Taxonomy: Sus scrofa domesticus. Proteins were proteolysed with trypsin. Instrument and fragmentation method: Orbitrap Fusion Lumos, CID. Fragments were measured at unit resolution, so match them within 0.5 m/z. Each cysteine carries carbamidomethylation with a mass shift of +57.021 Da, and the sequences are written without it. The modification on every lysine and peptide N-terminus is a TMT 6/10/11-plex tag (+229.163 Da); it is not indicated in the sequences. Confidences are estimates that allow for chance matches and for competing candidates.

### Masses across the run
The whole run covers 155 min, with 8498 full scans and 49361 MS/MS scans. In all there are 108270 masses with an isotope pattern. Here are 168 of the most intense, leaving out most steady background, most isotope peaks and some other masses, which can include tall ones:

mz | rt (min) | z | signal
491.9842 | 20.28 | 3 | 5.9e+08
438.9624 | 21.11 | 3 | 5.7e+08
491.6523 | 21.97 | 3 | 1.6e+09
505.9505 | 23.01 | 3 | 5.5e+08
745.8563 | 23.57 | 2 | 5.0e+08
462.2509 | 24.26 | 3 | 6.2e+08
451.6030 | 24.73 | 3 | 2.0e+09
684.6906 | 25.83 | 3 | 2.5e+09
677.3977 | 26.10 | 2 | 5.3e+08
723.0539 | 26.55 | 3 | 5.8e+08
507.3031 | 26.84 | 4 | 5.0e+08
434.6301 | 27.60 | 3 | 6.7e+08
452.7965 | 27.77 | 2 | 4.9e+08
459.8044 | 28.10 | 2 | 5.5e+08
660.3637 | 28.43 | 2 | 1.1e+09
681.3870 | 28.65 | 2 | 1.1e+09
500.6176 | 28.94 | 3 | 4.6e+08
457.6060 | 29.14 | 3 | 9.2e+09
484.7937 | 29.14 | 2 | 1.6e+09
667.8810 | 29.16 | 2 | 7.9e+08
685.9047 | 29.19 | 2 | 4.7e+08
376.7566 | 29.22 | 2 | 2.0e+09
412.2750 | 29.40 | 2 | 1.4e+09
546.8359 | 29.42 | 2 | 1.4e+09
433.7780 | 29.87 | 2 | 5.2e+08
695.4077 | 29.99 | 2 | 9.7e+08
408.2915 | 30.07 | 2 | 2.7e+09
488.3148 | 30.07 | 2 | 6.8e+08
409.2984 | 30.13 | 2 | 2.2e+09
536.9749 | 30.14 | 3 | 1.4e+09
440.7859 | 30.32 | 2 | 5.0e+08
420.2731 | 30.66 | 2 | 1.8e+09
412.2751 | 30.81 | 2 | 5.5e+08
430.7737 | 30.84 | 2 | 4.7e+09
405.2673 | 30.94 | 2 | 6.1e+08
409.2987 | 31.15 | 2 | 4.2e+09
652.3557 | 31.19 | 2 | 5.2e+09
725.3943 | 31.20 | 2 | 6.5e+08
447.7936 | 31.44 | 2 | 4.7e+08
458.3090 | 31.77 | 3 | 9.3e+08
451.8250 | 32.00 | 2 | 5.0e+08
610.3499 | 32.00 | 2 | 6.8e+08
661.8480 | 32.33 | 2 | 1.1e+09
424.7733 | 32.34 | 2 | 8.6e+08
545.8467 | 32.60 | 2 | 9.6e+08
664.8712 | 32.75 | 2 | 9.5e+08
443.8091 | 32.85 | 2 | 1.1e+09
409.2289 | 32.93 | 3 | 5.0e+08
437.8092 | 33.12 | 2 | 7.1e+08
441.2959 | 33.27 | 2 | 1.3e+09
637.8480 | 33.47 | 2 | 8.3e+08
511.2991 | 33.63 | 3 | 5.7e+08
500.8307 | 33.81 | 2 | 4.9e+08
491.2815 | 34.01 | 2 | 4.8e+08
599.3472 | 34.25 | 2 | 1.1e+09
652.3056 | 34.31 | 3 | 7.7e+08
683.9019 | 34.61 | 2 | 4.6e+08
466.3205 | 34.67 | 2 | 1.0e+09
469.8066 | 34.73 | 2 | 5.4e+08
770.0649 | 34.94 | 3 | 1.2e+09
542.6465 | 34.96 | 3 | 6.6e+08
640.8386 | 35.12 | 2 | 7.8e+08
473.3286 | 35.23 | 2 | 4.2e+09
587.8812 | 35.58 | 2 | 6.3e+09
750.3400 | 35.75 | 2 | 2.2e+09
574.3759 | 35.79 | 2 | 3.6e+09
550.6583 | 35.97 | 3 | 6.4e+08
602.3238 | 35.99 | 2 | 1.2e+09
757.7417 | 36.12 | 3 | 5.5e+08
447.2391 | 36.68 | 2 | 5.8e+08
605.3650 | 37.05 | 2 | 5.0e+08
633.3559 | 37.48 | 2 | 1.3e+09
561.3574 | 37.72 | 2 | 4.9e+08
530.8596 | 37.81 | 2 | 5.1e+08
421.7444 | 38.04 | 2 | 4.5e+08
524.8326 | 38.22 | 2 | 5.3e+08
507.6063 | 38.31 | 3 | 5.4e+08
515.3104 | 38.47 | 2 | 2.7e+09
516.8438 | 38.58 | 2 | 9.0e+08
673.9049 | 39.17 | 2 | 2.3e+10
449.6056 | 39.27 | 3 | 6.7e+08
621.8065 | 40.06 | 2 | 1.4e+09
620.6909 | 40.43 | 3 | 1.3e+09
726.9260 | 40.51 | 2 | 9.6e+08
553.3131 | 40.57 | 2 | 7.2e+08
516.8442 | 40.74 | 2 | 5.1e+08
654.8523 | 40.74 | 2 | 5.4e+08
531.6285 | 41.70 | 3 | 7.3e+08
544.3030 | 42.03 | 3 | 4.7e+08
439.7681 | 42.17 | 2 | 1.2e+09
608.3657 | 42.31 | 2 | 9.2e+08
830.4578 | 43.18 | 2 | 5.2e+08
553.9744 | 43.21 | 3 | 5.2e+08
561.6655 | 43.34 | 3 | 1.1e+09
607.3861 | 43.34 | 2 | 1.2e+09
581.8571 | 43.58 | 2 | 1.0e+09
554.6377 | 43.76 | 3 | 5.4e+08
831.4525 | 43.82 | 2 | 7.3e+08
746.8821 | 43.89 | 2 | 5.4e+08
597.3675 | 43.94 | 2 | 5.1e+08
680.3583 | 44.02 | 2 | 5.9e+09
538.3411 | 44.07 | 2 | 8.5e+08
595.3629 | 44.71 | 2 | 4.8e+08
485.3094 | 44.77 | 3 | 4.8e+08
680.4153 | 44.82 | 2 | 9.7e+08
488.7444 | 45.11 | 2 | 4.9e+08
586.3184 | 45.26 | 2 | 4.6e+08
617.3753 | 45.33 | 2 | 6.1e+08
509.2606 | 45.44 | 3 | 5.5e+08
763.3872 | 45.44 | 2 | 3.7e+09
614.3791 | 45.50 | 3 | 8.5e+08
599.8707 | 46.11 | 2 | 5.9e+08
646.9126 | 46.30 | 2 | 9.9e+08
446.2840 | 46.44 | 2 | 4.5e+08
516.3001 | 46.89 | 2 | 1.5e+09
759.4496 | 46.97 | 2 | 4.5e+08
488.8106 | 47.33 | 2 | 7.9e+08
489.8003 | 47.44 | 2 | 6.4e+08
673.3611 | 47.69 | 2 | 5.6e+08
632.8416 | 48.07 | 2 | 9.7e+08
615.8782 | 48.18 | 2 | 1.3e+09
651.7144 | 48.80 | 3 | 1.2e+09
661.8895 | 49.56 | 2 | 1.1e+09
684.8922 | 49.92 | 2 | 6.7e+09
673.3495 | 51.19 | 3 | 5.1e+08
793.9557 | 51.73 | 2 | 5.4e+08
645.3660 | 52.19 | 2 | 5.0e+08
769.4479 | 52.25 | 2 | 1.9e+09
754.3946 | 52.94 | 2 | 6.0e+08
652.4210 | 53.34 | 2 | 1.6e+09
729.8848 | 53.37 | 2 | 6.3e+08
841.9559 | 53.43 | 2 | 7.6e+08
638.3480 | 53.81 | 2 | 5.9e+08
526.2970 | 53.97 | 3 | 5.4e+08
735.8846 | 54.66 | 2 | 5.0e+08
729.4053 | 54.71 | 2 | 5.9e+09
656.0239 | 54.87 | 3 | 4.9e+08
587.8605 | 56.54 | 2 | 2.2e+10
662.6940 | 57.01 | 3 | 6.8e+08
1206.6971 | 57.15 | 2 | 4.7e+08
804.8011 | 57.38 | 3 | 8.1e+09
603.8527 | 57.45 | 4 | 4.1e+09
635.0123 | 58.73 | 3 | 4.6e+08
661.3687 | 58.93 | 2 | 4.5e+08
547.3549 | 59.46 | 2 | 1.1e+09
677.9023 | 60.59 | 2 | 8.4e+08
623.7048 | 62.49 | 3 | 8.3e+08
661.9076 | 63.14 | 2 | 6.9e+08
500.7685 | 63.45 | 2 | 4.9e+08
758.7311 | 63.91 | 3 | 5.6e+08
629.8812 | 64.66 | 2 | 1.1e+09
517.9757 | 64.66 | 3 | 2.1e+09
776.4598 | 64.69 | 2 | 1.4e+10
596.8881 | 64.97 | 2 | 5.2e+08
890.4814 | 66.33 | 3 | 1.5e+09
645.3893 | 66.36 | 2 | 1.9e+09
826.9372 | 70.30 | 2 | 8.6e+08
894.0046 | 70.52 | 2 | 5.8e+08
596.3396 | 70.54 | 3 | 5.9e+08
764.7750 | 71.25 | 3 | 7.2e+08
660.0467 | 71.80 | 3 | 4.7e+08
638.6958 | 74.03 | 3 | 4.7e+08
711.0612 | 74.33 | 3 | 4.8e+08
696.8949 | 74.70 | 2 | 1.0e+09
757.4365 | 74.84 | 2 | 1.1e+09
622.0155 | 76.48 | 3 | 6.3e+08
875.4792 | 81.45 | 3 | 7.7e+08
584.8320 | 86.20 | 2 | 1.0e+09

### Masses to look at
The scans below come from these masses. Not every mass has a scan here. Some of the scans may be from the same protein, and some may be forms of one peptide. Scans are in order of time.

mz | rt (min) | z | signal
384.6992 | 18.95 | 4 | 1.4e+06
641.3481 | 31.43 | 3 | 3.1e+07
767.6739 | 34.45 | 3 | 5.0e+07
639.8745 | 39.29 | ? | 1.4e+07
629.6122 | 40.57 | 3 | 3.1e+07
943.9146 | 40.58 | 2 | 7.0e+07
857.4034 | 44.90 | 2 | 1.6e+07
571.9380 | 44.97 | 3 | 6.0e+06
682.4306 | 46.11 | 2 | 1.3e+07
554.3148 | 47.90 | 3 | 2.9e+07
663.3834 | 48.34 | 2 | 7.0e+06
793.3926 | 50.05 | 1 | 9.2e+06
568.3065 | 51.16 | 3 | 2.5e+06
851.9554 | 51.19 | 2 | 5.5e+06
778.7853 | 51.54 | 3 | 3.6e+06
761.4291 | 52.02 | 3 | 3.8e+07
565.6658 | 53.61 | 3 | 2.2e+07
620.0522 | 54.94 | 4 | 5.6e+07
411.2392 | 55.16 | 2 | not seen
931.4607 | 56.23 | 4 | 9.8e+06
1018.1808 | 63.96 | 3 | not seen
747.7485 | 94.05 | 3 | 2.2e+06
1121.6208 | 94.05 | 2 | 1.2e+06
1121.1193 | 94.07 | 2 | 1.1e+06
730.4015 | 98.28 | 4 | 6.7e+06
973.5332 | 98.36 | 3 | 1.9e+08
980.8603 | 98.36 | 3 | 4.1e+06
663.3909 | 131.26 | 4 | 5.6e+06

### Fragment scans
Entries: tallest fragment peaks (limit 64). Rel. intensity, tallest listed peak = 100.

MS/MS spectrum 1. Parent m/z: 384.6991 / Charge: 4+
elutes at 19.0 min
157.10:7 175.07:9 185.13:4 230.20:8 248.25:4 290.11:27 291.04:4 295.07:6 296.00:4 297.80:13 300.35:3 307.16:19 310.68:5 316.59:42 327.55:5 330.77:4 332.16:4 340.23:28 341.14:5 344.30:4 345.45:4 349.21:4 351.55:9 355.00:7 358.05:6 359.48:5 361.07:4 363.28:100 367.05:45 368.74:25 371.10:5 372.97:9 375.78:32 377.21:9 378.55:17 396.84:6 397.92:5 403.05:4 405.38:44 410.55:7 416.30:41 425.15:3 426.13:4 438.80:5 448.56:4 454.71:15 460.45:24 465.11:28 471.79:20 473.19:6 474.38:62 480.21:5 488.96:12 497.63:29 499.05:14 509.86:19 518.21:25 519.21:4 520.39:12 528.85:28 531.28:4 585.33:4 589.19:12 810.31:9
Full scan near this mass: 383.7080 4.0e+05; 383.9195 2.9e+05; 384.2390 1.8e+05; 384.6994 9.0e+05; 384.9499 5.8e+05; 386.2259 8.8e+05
Peptide: HLNSEHALDDR
Estimated probability: 0.99
Next best: nothing close
Ion assignments: y1-H2O (157.10) | y1 (175.07) | y2 (290.11) | y5++ (295.07) | b3++ (297.80) | b6+++ (316.59) | b7+++ (340.23) | b1 (367.05) | y3 (405.38) | b9+++ (416.30) | b10+++ (454.71) | y8++ (471.79) | b6++ (474.38) | b2 (480.21) | b7++ (509.86) | y4 (518.21) | y4 isotope (519.21) | y9++ (528.85) | y10++ (585.33) | y5 (589.19) | b5 (810.31)

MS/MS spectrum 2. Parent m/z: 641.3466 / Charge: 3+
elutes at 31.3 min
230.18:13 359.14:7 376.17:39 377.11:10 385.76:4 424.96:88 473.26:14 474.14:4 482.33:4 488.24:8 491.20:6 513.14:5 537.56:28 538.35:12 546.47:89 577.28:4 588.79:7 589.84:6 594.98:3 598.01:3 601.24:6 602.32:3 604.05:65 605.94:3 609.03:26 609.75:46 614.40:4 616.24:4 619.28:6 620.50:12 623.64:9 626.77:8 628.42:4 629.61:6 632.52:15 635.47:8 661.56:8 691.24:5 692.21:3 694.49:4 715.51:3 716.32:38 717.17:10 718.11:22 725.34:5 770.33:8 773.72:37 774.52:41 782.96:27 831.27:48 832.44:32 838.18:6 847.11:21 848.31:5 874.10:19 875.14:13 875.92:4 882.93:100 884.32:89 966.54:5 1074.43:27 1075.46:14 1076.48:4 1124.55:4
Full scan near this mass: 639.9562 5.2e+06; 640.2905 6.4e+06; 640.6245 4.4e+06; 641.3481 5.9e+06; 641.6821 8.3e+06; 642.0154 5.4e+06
Peptide: EELDDQDKDK
Estimated probability: 0.99
Next best: nothing close
Ion assignments: y1 (376.17) | y1 isotope (377.11) | y3++ (424.96) | y4++ (482.33) | b2 (488.24) | y2 (491.20) | b7++ or y5-H2O++ (537.56) | y5++ (546.47) | b3 (601.24) | y6++ (604.05) | p-H2O+++ (635.47) | y7++ (661.56) | b4 or b8++ (716.32) | y8++ (718.11) | b9++ (773.72) | b5 (831.27) | b5 isotope (832.44) | b7 (1074.43) | b7 isotope (1075.46)

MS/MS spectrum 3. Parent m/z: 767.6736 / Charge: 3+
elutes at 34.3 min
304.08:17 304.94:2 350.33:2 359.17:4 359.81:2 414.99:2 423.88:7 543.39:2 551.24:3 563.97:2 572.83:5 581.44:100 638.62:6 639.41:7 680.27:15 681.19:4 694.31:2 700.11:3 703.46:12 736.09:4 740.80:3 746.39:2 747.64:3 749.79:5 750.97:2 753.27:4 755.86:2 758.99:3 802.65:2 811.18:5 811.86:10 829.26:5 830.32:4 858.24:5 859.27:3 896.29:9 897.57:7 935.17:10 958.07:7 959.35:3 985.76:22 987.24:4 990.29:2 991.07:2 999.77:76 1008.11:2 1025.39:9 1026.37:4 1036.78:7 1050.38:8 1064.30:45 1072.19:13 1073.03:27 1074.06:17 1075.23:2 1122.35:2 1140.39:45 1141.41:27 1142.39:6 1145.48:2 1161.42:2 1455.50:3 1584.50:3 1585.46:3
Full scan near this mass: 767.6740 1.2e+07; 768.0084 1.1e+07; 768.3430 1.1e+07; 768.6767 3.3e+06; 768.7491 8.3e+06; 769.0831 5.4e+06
Peptide: GTYESEEDWEEQREER
Estimated probability: 0.99
Next best: nothing close
Ion assignments: y2 (304.08) | y5++ (359.17) | b3 (551.24) | y8++ (581.44) | b4 (680.27) | b4 isotope (681.19) | y10-H2O++ (694.31) | y10++ (703.46) | y12++ (811.18) | y6-NH3 (829.26) | b6 (896.29) | b13++ (935.17) | b14++ (999.77) | b7 (1025.39) | b7 isotope (1026.37) | b15++ (1064.30) | b8 (1140.39) | b8 isotope (1141.41) | y8 (1161.42) | b10 (1455.50) | b11 (1584.50) | b11 isotope (1585.46)

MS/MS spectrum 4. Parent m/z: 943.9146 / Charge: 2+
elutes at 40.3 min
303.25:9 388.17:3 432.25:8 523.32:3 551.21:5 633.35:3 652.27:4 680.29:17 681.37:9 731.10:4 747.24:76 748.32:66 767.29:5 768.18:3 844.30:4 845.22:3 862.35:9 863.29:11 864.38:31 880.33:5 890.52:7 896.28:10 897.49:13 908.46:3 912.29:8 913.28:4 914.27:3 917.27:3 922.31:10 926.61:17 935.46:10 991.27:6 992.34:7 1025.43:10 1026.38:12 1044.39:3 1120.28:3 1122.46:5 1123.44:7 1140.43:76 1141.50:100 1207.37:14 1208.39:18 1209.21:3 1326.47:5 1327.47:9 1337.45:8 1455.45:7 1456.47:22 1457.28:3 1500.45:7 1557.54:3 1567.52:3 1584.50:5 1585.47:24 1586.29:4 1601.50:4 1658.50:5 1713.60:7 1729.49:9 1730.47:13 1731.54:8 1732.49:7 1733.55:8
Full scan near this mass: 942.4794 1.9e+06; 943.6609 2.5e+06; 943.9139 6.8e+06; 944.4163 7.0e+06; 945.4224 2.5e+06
Compared with scan 3, the neutral mass is about 414.18 Da lighter. Shared peaks include that scan's b3, b4, b6, b7, b8, b10 and b11. Moved by the same mass: that scan's y8 to 747.24 (y5 here).
Peptide: GTYESEEDWEEQR
Estimated probability: 0.99
Next best: nothing close
Ion assignments: y2 (303.25) | b2 (388.17) | y3 (432.25) | a3 (523.32) | b3 (551.21) | a4 (652.27) | b4 (680.29) | b4 isotope (681.37) | y5 (747.24) | b5 (767.29) | b5 isotope (768.18) | y6-H2O (844.30) | y6 (862.35) | b6 (896.28) | y7 (991.27) | b7 (1025.43) | y8 (1120.28) | b8-H2O (1122.46) | b8-NH3 (1123.44) | b8 (1140.43) | y9 (1207.37) | b9 (1326.47) | b10 (1455.45) | b11 (1584.50)

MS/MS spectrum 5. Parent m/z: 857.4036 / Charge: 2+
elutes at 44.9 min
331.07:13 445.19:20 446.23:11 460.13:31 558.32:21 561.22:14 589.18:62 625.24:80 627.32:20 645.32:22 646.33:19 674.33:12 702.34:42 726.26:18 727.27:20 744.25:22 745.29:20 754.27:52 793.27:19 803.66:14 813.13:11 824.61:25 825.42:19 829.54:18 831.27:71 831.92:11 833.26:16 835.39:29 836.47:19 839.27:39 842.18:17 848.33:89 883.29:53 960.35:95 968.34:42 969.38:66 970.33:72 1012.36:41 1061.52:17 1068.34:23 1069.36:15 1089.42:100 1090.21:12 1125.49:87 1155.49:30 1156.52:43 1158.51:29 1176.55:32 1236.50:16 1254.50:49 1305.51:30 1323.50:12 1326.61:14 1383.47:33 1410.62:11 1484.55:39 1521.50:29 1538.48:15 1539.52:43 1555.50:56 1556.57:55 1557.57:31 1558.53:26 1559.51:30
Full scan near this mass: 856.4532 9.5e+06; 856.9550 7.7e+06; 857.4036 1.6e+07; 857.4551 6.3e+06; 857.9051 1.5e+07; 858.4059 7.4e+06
Peptide: TEELEEESFSER
Estimated probability: 0.99
Next best: nothing close
Ion assignments: b1 (331.07) | b2 (460.13) | a3 (561.22) | b3 (589.18) | y5 (625.24) | a4 (674.33) | b4 (702.34) | y6 (754.27) | b5 (831.27) | p-H2O++ (848.33) | y7 (883.29) | b6 (960.35) | y8 (1012.36) | b7 (1089.42) | y9 (1125.49) | b8-H2O (1158.51) | b8 (1176.55) | y10-H2O (1236.50) | y10 (1254.50) | b9-H2O (1305.51) | b9 (1323.50) | y11 (1383.47) | b10 (1410.62) | b11-H2O (1521.50) | b11 (1539.52)

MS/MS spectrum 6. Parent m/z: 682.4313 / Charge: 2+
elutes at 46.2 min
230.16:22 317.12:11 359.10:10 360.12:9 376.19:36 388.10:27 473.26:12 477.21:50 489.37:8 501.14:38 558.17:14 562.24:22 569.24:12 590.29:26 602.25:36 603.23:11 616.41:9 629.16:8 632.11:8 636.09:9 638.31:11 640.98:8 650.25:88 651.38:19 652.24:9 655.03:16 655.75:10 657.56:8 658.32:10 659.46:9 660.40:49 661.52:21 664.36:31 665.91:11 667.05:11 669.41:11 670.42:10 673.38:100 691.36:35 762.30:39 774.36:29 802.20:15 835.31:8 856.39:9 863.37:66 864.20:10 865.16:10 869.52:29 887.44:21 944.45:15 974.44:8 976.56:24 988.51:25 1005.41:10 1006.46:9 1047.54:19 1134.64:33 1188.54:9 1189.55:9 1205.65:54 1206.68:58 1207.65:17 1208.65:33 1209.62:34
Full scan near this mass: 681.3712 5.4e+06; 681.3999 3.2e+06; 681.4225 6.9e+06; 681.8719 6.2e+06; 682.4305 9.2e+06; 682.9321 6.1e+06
Peptide: SALTATITK
Estimated probability: 0.99
Next best: nothing close
Ion assignments: b1 (317.12) | y1-NH3 (359.10) | y1 (376.19) | b2 (388.10) | a3 (473.26) | y2 (477.21) | b3 (501.14) | y3 (590.29) | b4 (602.25) | b4 isotope (603.23) | y4 (691.36) | y5 (762.30) | b6 (774.36) | y6 (863.37) | y6 isotope (864.20) | b7-H2O (869.52) | b7 (887.44) | y7 (976.56) | b8 (988.51) | y8 (1047.54)

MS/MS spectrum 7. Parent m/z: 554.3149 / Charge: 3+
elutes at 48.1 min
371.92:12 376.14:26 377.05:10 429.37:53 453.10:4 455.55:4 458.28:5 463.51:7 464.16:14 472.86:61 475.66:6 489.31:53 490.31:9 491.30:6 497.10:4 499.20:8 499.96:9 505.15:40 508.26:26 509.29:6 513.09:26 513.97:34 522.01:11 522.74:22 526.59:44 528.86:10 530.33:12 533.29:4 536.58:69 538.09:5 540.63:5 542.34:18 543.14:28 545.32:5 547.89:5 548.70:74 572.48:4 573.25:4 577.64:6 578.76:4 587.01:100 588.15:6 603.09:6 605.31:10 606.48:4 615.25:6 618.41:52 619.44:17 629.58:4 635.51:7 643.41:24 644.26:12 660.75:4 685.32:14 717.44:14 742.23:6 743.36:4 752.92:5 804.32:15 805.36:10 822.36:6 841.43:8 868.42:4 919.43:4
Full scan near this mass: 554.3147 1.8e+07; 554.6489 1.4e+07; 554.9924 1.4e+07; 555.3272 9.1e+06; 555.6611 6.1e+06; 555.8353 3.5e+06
Peptide: VFEHDSVELK
Estimated probability: 0.99
Next best: nothing close
Ion assignments: b4++ (371.92) | y1 (376.14) | b5++ (429.37) | b2-H2O (458.28) | b6++ (472.86) | y2 (489.31) | y2 isotope (490.31) | b7++ (522.74) | y7++ (528.86) | b8++ (587.01) | b3 (605.31) | b3 isotope (606.48) | y3 (618.41) | y3 isotope (619.44) | b9++ (643.41) | y4 (717.44) | y5 (804.32) | y6 (919.43)

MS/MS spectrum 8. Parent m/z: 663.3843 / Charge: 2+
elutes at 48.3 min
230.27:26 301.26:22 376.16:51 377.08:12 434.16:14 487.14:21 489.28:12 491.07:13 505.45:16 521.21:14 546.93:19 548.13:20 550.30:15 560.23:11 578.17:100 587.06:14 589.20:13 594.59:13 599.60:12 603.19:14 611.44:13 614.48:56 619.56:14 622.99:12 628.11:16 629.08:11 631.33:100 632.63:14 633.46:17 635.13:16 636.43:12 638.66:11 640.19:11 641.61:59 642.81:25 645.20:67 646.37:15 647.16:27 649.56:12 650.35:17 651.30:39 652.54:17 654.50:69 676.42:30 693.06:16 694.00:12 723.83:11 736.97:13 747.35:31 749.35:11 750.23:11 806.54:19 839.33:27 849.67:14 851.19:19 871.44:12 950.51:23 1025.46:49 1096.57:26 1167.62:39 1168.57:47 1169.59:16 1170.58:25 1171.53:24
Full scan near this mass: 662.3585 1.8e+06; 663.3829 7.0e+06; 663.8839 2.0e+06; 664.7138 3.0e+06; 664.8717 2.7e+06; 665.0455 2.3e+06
Peptide: AWYSNVK
Estimated probability: 0.98
Next best: nothing close
Ion assignments: b1 (301.26) | y1 (376.16) | y1 isotope (377.08) | b2 (487.14) | y3 (589.20) | b3 (650.35) | p-H2O++ (654.50) | y4 (676.42) | y5 (839.33) | b5 (851.19) | b6 (950.51) | y6 (1025.46)

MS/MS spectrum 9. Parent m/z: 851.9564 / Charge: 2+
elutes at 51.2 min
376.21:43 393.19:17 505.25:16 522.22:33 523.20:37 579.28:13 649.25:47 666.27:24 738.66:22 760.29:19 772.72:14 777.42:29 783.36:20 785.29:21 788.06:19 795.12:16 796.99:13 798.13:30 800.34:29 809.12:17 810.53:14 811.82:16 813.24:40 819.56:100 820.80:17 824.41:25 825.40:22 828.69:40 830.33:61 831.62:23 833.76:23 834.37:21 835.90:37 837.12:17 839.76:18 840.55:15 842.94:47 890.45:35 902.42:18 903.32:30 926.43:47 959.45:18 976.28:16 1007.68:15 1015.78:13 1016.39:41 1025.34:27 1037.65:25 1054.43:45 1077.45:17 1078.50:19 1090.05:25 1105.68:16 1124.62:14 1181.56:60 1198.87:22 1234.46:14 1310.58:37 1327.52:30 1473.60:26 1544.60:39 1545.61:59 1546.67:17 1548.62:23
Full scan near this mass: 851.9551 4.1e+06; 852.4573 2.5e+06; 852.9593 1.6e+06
Peptide: YEGSFLQGSEK
Estimated probability: 0.99
Next best: nothing close
Ion assignments: y1 (376.21) | b1 (393.19) | y2 (505.25) | b2 (522.22) | b3 (579.28) | y4 (649.25) | b4 (666.27) | y5-NH3 (760.29) | y5 (777.42) | b5 (813.24) | p-H2O++ (842.94) | y6 (890.45) | b6 (926.43) | y7 (1037.65) | b7 (1054.43) | y8 (1124.62) | y9 (1181.56) | y10 (1310.58) | b10 (1327.52)

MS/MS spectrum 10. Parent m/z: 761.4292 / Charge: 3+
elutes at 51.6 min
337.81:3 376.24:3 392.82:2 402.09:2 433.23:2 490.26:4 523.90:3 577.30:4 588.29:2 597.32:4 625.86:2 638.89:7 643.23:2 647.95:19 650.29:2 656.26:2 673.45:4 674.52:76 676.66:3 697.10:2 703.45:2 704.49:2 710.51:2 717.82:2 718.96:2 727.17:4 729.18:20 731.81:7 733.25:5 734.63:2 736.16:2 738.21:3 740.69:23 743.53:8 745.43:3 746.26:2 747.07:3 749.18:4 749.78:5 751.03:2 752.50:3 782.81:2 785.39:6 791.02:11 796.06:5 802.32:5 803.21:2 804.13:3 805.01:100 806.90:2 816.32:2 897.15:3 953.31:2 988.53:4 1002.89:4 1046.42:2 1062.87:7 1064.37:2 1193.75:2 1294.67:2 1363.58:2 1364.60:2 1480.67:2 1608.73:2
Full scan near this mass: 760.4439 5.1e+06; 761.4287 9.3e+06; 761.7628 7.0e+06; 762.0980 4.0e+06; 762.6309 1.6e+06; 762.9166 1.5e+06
Peptide: KSEGVSFTWQPSGGK
Estimated probability: 0.99
Next best: nothing close
Ion assignments: y1 (376.24) | y3 (490.26) | b6++ (523.90) | y4 (577.30) | b7++ (597.32) | b8-H2O++ (638.89) | b8++ (647.95) | y5 or b2 (674.52) | y12++ or b9++ (740.69) | y6 (802.32) | y6 isotope (803.21) | y13++ or b10++ (805.01) | b12++ (897.15) | y7 (988.53) | b7 (1193.75) | b8 (1294.67)

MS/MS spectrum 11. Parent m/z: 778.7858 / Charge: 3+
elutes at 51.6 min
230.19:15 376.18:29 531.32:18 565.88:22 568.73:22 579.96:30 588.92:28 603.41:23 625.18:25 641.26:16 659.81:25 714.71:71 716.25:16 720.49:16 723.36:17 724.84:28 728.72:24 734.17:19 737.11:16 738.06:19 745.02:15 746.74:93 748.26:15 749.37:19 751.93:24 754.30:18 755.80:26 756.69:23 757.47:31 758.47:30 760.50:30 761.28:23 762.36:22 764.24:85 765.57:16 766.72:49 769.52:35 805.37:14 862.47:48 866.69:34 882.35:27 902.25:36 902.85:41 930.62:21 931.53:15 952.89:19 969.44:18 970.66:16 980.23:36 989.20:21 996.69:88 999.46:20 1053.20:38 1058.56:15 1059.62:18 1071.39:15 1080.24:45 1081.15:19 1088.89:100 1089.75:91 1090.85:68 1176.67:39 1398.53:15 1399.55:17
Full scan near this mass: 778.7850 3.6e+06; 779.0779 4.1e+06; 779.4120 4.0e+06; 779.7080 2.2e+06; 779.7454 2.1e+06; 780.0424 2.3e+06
Peptide: LSTPSSVTRPPGTVFTTK
Estimated probability: 0.90
Next best: nothing close
Ion assignments: y1 (376.18) | b3 (531.32) | b9++ (579.96) | y9++ (588.92) | b13++ (755.80) | y12++ (766.72) | b14++ (805.37) | y15++ (902.85) | y16++ (952.89) | b17++ (980.23) | y17++ (996.69) | y9 (1176.67)

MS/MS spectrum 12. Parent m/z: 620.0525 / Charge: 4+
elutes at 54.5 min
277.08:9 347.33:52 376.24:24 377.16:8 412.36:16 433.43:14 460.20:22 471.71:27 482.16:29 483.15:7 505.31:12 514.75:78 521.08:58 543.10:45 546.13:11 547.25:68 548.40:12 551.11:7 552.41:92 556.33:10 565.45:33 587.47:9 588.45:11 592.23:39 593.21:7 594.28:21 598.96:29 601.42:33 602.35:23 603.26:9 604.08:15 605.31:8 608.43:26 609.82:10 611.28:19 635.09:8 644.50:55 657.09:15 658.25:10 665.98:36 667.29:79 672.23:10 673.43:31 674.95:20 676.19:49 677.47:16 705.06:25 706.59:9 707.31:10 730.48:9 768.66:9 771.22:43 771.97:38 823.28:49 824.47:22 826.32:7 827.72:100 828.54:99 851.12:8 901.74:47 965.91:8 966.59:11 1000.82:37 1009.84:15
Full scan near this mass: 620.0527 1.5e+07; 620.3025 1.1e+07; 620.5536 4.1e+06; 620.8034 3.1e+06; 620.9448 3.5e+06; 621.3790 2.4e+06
Peptide: DHPDLQGHPADEIFESIGDR
Estimated probability: 0.99
Next best: nothing close
Ion assignments: y7++ (412.36) | y4 (460.20) | b2 (482.16) | b2 isotope (483.15) | b12+++ or y14+++ (514.75) | y5 (547.25) | y5 isotope (548.40) | a3 (551.11) | b13+++ (552.41) | b8++ (565.45) | b14+++ (601.42) | b15+++ (644.50) | y18+++ or y12-H2O++ (665.98) | b16+++ (673.43) | y12++ (674.95) | y6 (676.19) | b11++ (707.31) | b12++ (771.22) | y14++ (771.97) | y7 (823.28) | y7 isotope (824.47) | b13++ (827.72) | b14++ (901.74) | b15++ (965.91)

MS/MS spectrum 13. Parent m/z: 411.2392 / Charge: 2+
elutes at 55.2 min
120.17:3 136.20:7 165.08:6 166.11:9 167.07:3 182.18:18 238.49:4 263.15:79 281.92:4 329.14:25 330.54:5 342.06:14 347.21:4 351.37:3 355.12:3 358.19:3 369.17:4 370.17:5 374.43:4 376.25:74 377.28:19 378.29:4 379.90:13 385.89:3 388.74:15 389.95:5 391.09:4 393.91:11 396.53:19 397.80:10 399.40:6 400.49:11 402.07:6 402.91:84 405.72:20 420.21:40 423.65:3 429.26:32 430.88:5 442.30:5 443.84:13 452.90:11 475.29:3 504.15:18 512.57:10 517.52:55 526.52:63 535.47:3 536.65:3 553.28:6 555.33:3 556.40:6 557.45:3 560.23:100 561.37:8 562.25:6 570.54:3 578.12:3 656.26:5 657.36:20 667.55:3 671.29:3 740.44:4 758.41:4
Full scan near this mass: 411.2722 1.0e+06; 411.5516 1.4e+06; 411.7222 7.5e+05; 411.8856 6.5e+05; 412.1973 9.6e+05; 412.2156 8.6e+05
Peptide: none found

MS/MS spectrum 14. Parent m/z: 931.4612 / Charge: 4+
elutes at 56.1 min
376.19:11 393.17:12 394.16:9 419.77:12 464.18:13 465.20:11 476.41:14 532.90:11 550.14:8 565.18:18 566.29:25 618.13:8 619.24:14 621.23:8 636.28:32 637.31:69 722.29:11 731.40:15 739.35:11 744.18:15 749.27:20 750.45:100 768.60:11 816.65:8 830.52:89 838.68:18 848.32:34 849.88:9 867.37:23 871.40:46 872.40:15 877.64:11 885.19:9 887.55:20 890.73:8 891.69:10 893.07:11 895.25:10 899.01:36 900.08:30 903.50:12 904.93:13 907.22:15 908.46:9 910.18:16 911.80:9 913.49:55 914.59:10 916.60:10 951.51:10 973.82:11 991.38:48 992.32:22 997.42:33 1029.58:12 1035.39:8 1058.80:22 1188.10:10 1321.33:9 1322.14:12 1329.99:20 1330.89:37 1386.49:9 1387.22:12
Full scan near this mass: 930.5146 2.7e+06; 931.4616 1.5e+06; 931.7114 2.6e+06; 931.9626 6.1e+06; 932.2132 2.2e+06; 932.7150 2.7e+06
Peptide: NNPAIVIIGNNGQIQYDHQNDGANQALASCQR
Estimated probability: 0.90
Next best: nothing close
Ion assignments: y4 (550.14) | y5 (621.23) | b5 (739.35) | y22+++ (830.52) | b6 (838.68) | y16++ (893.07) | b7 (951.51) | y9-H2O or y18-H2O++ (1029.58) | y24++ or b23-H2O++ (1329.99)

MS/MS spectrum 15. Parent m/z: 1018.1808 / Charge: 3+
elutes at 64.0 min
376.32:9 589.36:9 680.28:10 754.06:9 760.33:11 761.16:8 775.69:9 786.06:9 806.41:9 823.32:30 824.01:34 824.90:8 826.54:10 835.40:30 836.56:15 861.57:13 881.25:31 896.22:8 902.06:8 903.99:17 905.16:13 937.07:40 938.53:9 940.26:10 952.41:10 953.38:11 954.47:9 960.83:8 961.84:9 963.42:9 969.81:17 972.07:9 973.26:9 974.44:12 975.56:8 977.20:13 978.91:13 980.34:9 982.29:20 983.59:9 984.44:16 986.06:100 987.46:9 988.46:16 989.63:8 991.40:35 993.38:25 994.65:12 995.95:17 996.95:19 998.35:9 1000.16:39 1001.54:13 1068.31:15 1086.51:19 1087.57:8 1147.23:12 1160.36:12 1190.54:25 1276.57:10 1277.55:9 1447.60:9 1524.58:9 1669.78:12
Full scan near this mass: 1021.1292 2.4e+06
Peptide: ESSFSPNQAVTFSPLGSPQTPQATSTR at M+1
Estimated probability: 0.90
Next best: nothing close
Ion assignments: b4 (680.28) | y7 (760.33) | b13++ (806.41) | y8 (861.57) | b16++ (940.26) | b7-H2O (960.83) | b17++ (983.59) | y10 (1086.51) | y10 isotope (1087.57) | b10 (1276.57) | b10 isotope (1277.55)

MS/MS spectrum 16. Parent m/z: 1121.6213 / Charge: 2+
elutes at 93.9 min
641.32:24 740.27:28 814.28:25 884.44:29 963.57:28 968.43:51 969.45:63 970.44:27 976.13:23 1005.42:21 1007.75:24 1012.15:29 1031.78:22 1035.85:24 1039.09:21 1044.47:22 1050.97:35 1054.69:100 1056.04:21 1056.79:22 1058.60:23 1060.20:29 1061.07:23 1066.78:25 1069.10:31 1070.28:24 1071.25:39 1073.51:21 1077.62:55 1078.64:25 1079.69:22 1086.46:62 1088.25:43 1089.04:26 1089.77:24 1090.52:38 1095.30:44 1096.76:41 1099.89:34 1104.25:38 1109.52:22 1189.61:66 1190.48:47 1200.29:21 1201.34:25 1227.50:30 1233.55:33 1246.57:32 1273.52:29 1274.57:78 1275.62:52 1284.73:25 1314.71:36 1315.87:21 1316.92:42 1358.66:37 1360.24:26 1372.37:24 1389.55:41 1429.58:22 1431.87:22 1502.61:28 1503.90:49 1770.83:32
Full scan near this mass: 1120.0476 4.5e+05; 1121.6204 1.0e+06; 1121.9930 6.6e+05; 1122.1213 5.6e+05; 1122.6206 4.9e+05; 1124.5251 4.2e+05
Peptide: ENPAVIDFELAPITDLVR at M+1
Estimated probability: 0.35
Next best: ARALVAFQRGEYAELYR (confidence 0.05)
Ion assignments for the first candidate: b4 (641.32) | b5 (740.27) | y8 (884.44) | b7 (968.43) | b9-NH3 (1227.50) | y11 (1273.52)

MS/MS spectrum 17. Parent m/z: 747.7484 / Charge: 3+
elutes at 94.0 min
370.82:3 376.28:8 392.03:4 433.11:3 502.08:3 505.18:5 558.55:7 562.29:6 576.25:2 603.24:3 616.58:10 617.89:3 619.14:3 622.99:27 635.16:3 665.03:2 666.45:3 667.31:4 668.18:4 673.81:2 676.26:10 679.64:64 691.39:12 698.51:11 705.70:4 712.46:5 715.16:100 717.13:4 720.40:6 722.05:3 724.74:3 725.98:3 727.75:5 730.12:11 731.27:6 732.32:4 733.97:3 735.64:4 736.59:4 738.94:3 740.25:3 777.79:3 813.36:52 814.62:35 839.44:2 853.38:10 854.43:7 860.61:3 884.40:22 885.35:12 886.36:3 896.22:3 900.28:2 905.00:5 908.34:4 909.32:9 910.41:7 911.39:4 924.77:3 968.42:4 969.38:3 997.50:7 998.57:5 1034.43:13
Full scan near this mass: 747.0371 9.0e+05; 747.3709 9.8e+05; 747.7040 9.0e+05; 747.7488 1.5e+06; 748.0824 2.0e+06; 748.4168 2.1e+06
Peptide: ENPAVIDFELAPITDLVR
Estimated probability: 0.99
Next best: nothing close
Ion assignments: y4 (502.08) | y5 (603.24) | b9++ (622.99) | b10++ (679.64) | b11++ (715.16) | b5 (740.25) | y7 (813.36) | b6 (853.38) | y8 (884.40) | y8 isotope (885.35) | b7 (968.42) | b7 isotope (969.38) | y9 (997.50) | y9 isotope (998.57) | b17++ (1034.43)

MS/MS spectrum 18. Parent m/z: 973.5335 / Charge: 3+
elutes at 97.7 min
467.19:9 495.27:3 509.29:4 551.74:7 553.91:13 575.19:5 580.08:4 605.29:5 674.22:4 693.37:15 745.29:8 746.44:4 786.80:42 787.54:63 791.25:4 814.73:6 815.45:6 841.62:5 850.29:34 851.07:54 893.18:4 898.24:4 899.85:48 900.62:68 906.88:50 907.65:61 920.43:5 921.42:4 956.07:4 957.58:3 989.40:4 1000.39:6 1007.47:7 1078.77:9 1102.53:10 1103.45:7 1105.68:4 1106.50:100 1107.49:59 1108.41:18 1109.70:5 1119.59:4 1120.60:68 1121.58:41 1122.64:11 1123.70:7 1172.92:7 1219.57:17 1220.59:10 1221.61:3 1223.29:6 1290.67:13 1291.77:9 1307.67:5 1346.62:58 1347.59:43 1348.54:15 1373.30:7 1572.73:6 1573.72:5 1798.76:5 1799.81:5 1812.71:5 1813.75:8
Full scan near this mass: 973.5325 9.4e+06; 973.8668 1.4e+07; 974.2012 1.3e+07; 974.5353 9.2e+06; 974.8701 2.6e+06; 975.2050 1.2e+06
Peptide: YLVWESLPEPGQAIPTYAVTSVLR
Estimated probability: 0.99
Next best: nothing close
Ion assignments: y10++ (553.91) | y5 (575.19) | b3 (605.29) | y7 (745.29) | y7 isotope (746.44) | y15++ (786.80) | b4 (791.25) | b13++ (850.29) | y17++ (899.85) | b14++ (906.88) | b5 (920.43) | b5 isotope (921.42) | b6-H2O (989.40) | b6 (1007.47) | b17-H2O++ (1078.77) | b7-H2O (1102.53) | b7-H2O isotope (1103.45) | y10 (1106.50) | y10 isotope (1107.49) | b7 (1120.60) | b7 isotope (1121.58) | y11 (1219.57) | y11 isotope (1220.59) | b20++ (1223.29) | y12 (1290.67) | y12 isotope (1291.77) | b9 (1346.62) | b9 isotope (1347.59) | y15 (1572.73) | y15 isotope (1573.72) | y17 (1798.76) | y17 isotope (1799.81)

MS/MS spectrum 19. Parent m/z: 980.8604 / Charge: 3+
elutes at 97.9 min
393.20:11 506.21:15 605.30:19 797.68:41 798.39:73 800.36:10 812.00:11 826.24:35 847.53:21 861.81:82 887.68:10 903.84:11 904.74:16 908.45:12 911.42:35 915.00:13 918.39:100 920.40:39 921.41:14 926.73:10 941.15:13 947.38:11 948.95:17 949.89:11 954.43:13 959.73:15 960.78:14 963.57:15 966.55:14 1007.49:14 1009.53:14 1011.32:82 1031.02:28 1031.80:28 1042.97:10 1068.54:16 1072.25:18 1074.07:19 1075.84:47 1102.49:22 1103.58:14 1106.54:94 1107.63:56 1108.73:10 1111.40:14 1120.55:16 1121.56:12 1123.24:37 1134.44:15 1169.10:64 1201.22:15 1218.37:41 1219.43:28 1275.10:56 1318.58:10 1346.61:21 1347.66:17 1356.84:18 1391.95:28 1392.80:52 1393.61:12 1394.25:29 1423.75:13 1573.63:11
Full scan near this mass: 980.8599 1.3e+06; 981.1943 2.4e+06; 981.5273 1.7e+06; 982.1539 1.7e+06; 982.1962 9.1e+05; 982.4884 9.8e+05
Peptide: unknown

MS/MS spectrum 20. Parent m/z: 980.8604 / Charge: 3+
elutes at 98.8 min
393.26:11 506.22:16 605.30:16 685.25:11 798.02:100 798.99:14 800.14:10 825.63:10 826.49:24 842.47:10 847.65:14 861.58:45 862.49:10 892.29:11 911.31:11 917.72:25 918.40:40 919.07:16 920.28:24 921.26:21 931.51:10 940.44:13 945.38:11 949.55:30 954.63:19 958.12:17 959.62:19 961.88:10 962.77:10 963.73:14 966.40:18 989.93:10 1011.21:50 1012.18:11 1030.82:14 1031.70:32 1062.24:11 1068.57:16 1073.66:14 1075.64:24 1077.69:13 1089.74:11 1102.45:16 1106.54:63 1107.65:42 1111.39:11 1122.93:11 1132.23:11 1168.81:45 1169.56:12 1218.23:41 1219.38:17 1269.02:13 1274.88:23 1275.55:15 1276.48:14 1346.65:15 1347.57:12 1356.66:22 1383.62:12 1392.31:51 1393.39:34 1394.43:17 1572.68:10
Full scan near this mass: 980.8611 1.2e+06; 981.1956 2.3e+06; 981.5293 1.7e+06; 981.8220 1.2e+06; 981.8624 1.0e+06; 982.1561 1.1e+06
Peptide: YLVWESLPEPGQAIPTYAVTSVLR with a sodium ion in place of a proton (+21.982 Da); the site is not settled
Estimated probability: 0.40
Next best: nothing close
Ion assignments: b1 (393.26) | b2 (506.22) | b3 (605.30) | b12++ (825.63) | b13++ (861.58) | y17++ (911.31) | b14++ (918.40) | b5 (920.28) | b15++ (966.40) | y19++ (1011.21) | y20++ (1075.64) | b7-H2O (1102.45) | y10 (1106.54) | y10 isotope (1107.65) | y21++ (1168.81) | y22++ (1218.23) | y23++ (1274.88) | b23++ (1383.62) | y15 (1572.68)

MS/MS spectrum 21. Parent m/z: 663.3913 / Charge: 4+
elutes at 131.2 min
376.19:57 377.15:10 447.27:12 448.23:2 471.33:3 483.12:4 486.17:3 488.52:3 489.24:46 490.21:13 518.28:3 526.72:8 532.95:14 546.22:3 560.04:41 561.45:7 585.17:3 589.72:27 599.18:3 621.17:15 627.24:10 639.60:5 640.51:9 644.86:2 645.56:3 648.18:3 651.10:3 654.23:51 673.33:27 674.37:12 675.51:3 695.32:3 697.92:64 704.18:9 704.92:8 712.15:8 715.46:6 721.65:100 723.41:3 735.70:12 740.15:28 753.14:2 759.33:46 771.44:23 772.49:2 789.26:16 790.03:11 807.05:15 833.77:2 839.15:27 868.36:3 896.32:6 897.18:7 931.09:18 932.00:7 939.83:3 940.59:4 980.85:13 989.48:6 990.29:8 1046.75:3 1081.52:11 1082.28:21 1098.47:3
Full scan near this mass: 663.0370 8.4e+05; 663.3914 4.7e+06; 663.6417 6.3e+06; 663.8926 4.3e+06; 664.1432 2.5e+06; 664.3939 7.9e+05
Peptide: VHAELADVLTEAVVDSVLAIK
Estimated probability: 0.99
Next best: nothing close
Ion assignments: y1 (376.19) | y1 isotope (377.15) | y2-H2O (471.33) | y2 (489.24) | y2 isotope (490.21) | b8++ (532.95) | y3 (560.04) | b9++ (589.72) | b4-H2O (648.18) | y4 (673.33) | y4 isotope (674.37) | b11++ (704.18) | b12++ (740.15) | b13++ (789.26) | b14++ (839.15) | b16-H2O++ (931.09) | b17++ (989.48) | b19++ (1081.52)

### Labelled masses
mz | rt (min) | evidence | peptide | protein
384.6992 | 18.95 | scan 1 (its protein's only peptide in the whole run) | HLNSEHALDDR | FOXP1 (rests on one peptide)
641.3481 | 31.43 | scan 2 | EELDDQDKDK | THRAP3
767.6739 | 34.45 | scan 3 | GTYESEEDWEEQREER | AQP5
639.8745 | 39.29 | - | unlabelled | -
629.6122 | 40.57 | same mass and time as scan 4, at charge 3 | GTYESEEDWEEQR | AQP5
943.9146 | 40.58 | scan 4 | GTYESEEDWEEQR | AQP5
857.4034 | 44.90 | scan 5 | TEELEEESFSER | THRAP3
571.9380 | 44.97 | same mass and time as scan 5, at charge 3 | TEELEEESFSER | THRAP3
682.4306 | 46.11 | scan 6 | SALTATITK | IgM (A0A480QMR6)
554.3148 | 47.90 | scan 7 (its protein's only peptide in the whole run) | VFEHDSVELK | ESD (rests on one peptide)
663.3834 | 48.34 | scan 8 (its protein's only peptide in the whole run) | AWYSNVK | TBC1 domain family member 5 (A0A8D0SYS4) (rests on one peptide)
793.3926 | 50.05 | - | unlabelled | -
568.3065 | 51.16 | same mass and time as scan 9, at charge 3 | YEGSFLQGSEK | Complement component C6 (A0A8D1SWI7)
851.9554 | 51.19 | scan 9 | YEGSFLQGSEK | Complement component C6 (A0A8D1SWI7)
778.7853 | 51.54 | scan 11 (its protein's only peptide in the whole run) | LSTPSSVTRPPGTVFTTK | Zinc finger CCCH-type antiviral protein 1 (A0A8D1M681) (rests on one peptide)
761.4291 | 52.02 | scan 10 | KSEGVSFTWQPSGGK | IgM (A0A480QMR6)
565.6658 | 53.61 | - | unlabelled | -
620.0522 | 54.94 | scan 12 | DHPDLQGHPADEIFESIGDR | LMAN1
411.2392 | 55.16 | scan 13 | unlabelled | -
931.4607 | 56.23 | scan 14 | NNPAIVIIGNNGQIQYDHQNDGANQALASCQR | LMAN1
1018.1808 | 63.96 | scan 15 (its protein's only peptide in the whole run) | ESSFSPNQAVTFSPLGSPQTPQATSTR at M+1 | Zinc finger CCCH-type antiviral protein 1 (A0A8D1M681) (rests on one peptide)
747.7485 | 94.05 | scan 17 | ENPAVIDFELAPITDLVR | Complement component C6 (A0A8D1SWI7)
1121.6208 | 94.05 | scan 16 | ENPAVIDFELAPITDLVR at M+1 (only a guess) | Complement component C6 (A0A8D1SWI7), if the peptide is right
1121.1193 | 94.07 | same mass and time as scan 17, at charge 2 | ENPAVIDFELAPITDLVR | Complement component C6 (A0A8D1SWI7)
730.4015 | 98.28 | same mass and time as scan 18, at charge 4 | YLVWESLPEPGQAIPTYAVTSVLR | IgM (A0A480QMR6)
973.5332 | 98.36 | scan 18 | YLVWESLPEPGQAIPTYAVTSVLR | IgM (A0A480QMR6)
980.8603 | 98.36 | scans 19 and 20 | YLVWESLPEPGQAIPTYAVTSVLR plus a sodium ion in place of a proton (+21.982 Da), site not determined (only a guess) | IgM (A0A480QMR6), if the peptide is right
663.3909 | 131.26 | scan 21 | VHAELADVLTEAVVDSVLAIK | CCT6A

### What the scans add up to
- Scans 2 and 5: 2 peptides of Thyroid hormone receptor-associated protein 3 (THRAP3, A0A4X1VYM7). These scans cover residues 429-438 and 489-500 of its 958 residues.
- Scans 3 and 4: 2 peptides of Aquaporin-5 (AQP5, A8W649). These scans cover residues 241-256 of its 265 residues.
- Scans 6, 10 and 18: 3 peptides of IgM (A0A480QMR6). These scans cover residues 181-195, 240-248 and 304-327 of its 381 residues. Scan 20 may belong here too.
- Scans 9 and 17: 2 peptides of Complement component C6 (A0A8D1SWI7). These scans cover residues 430-440 and 479-496 of its 980 residues. Scan 16 may belong here too.
- Scans 11 and 15: 2 peptides of Zinc finger CCCH-type antiviral protein 1 (A0A8D1M681). These scans cover residues 372-398 and 585-602 of its 895 residues.
- Scans 12 and 14: 2 peptides of Lectin, mannose-binding, 1 (LMAN1, A0A0B8RVR4). These scans cover residues 19-50 and 168-187 of its 368 residues.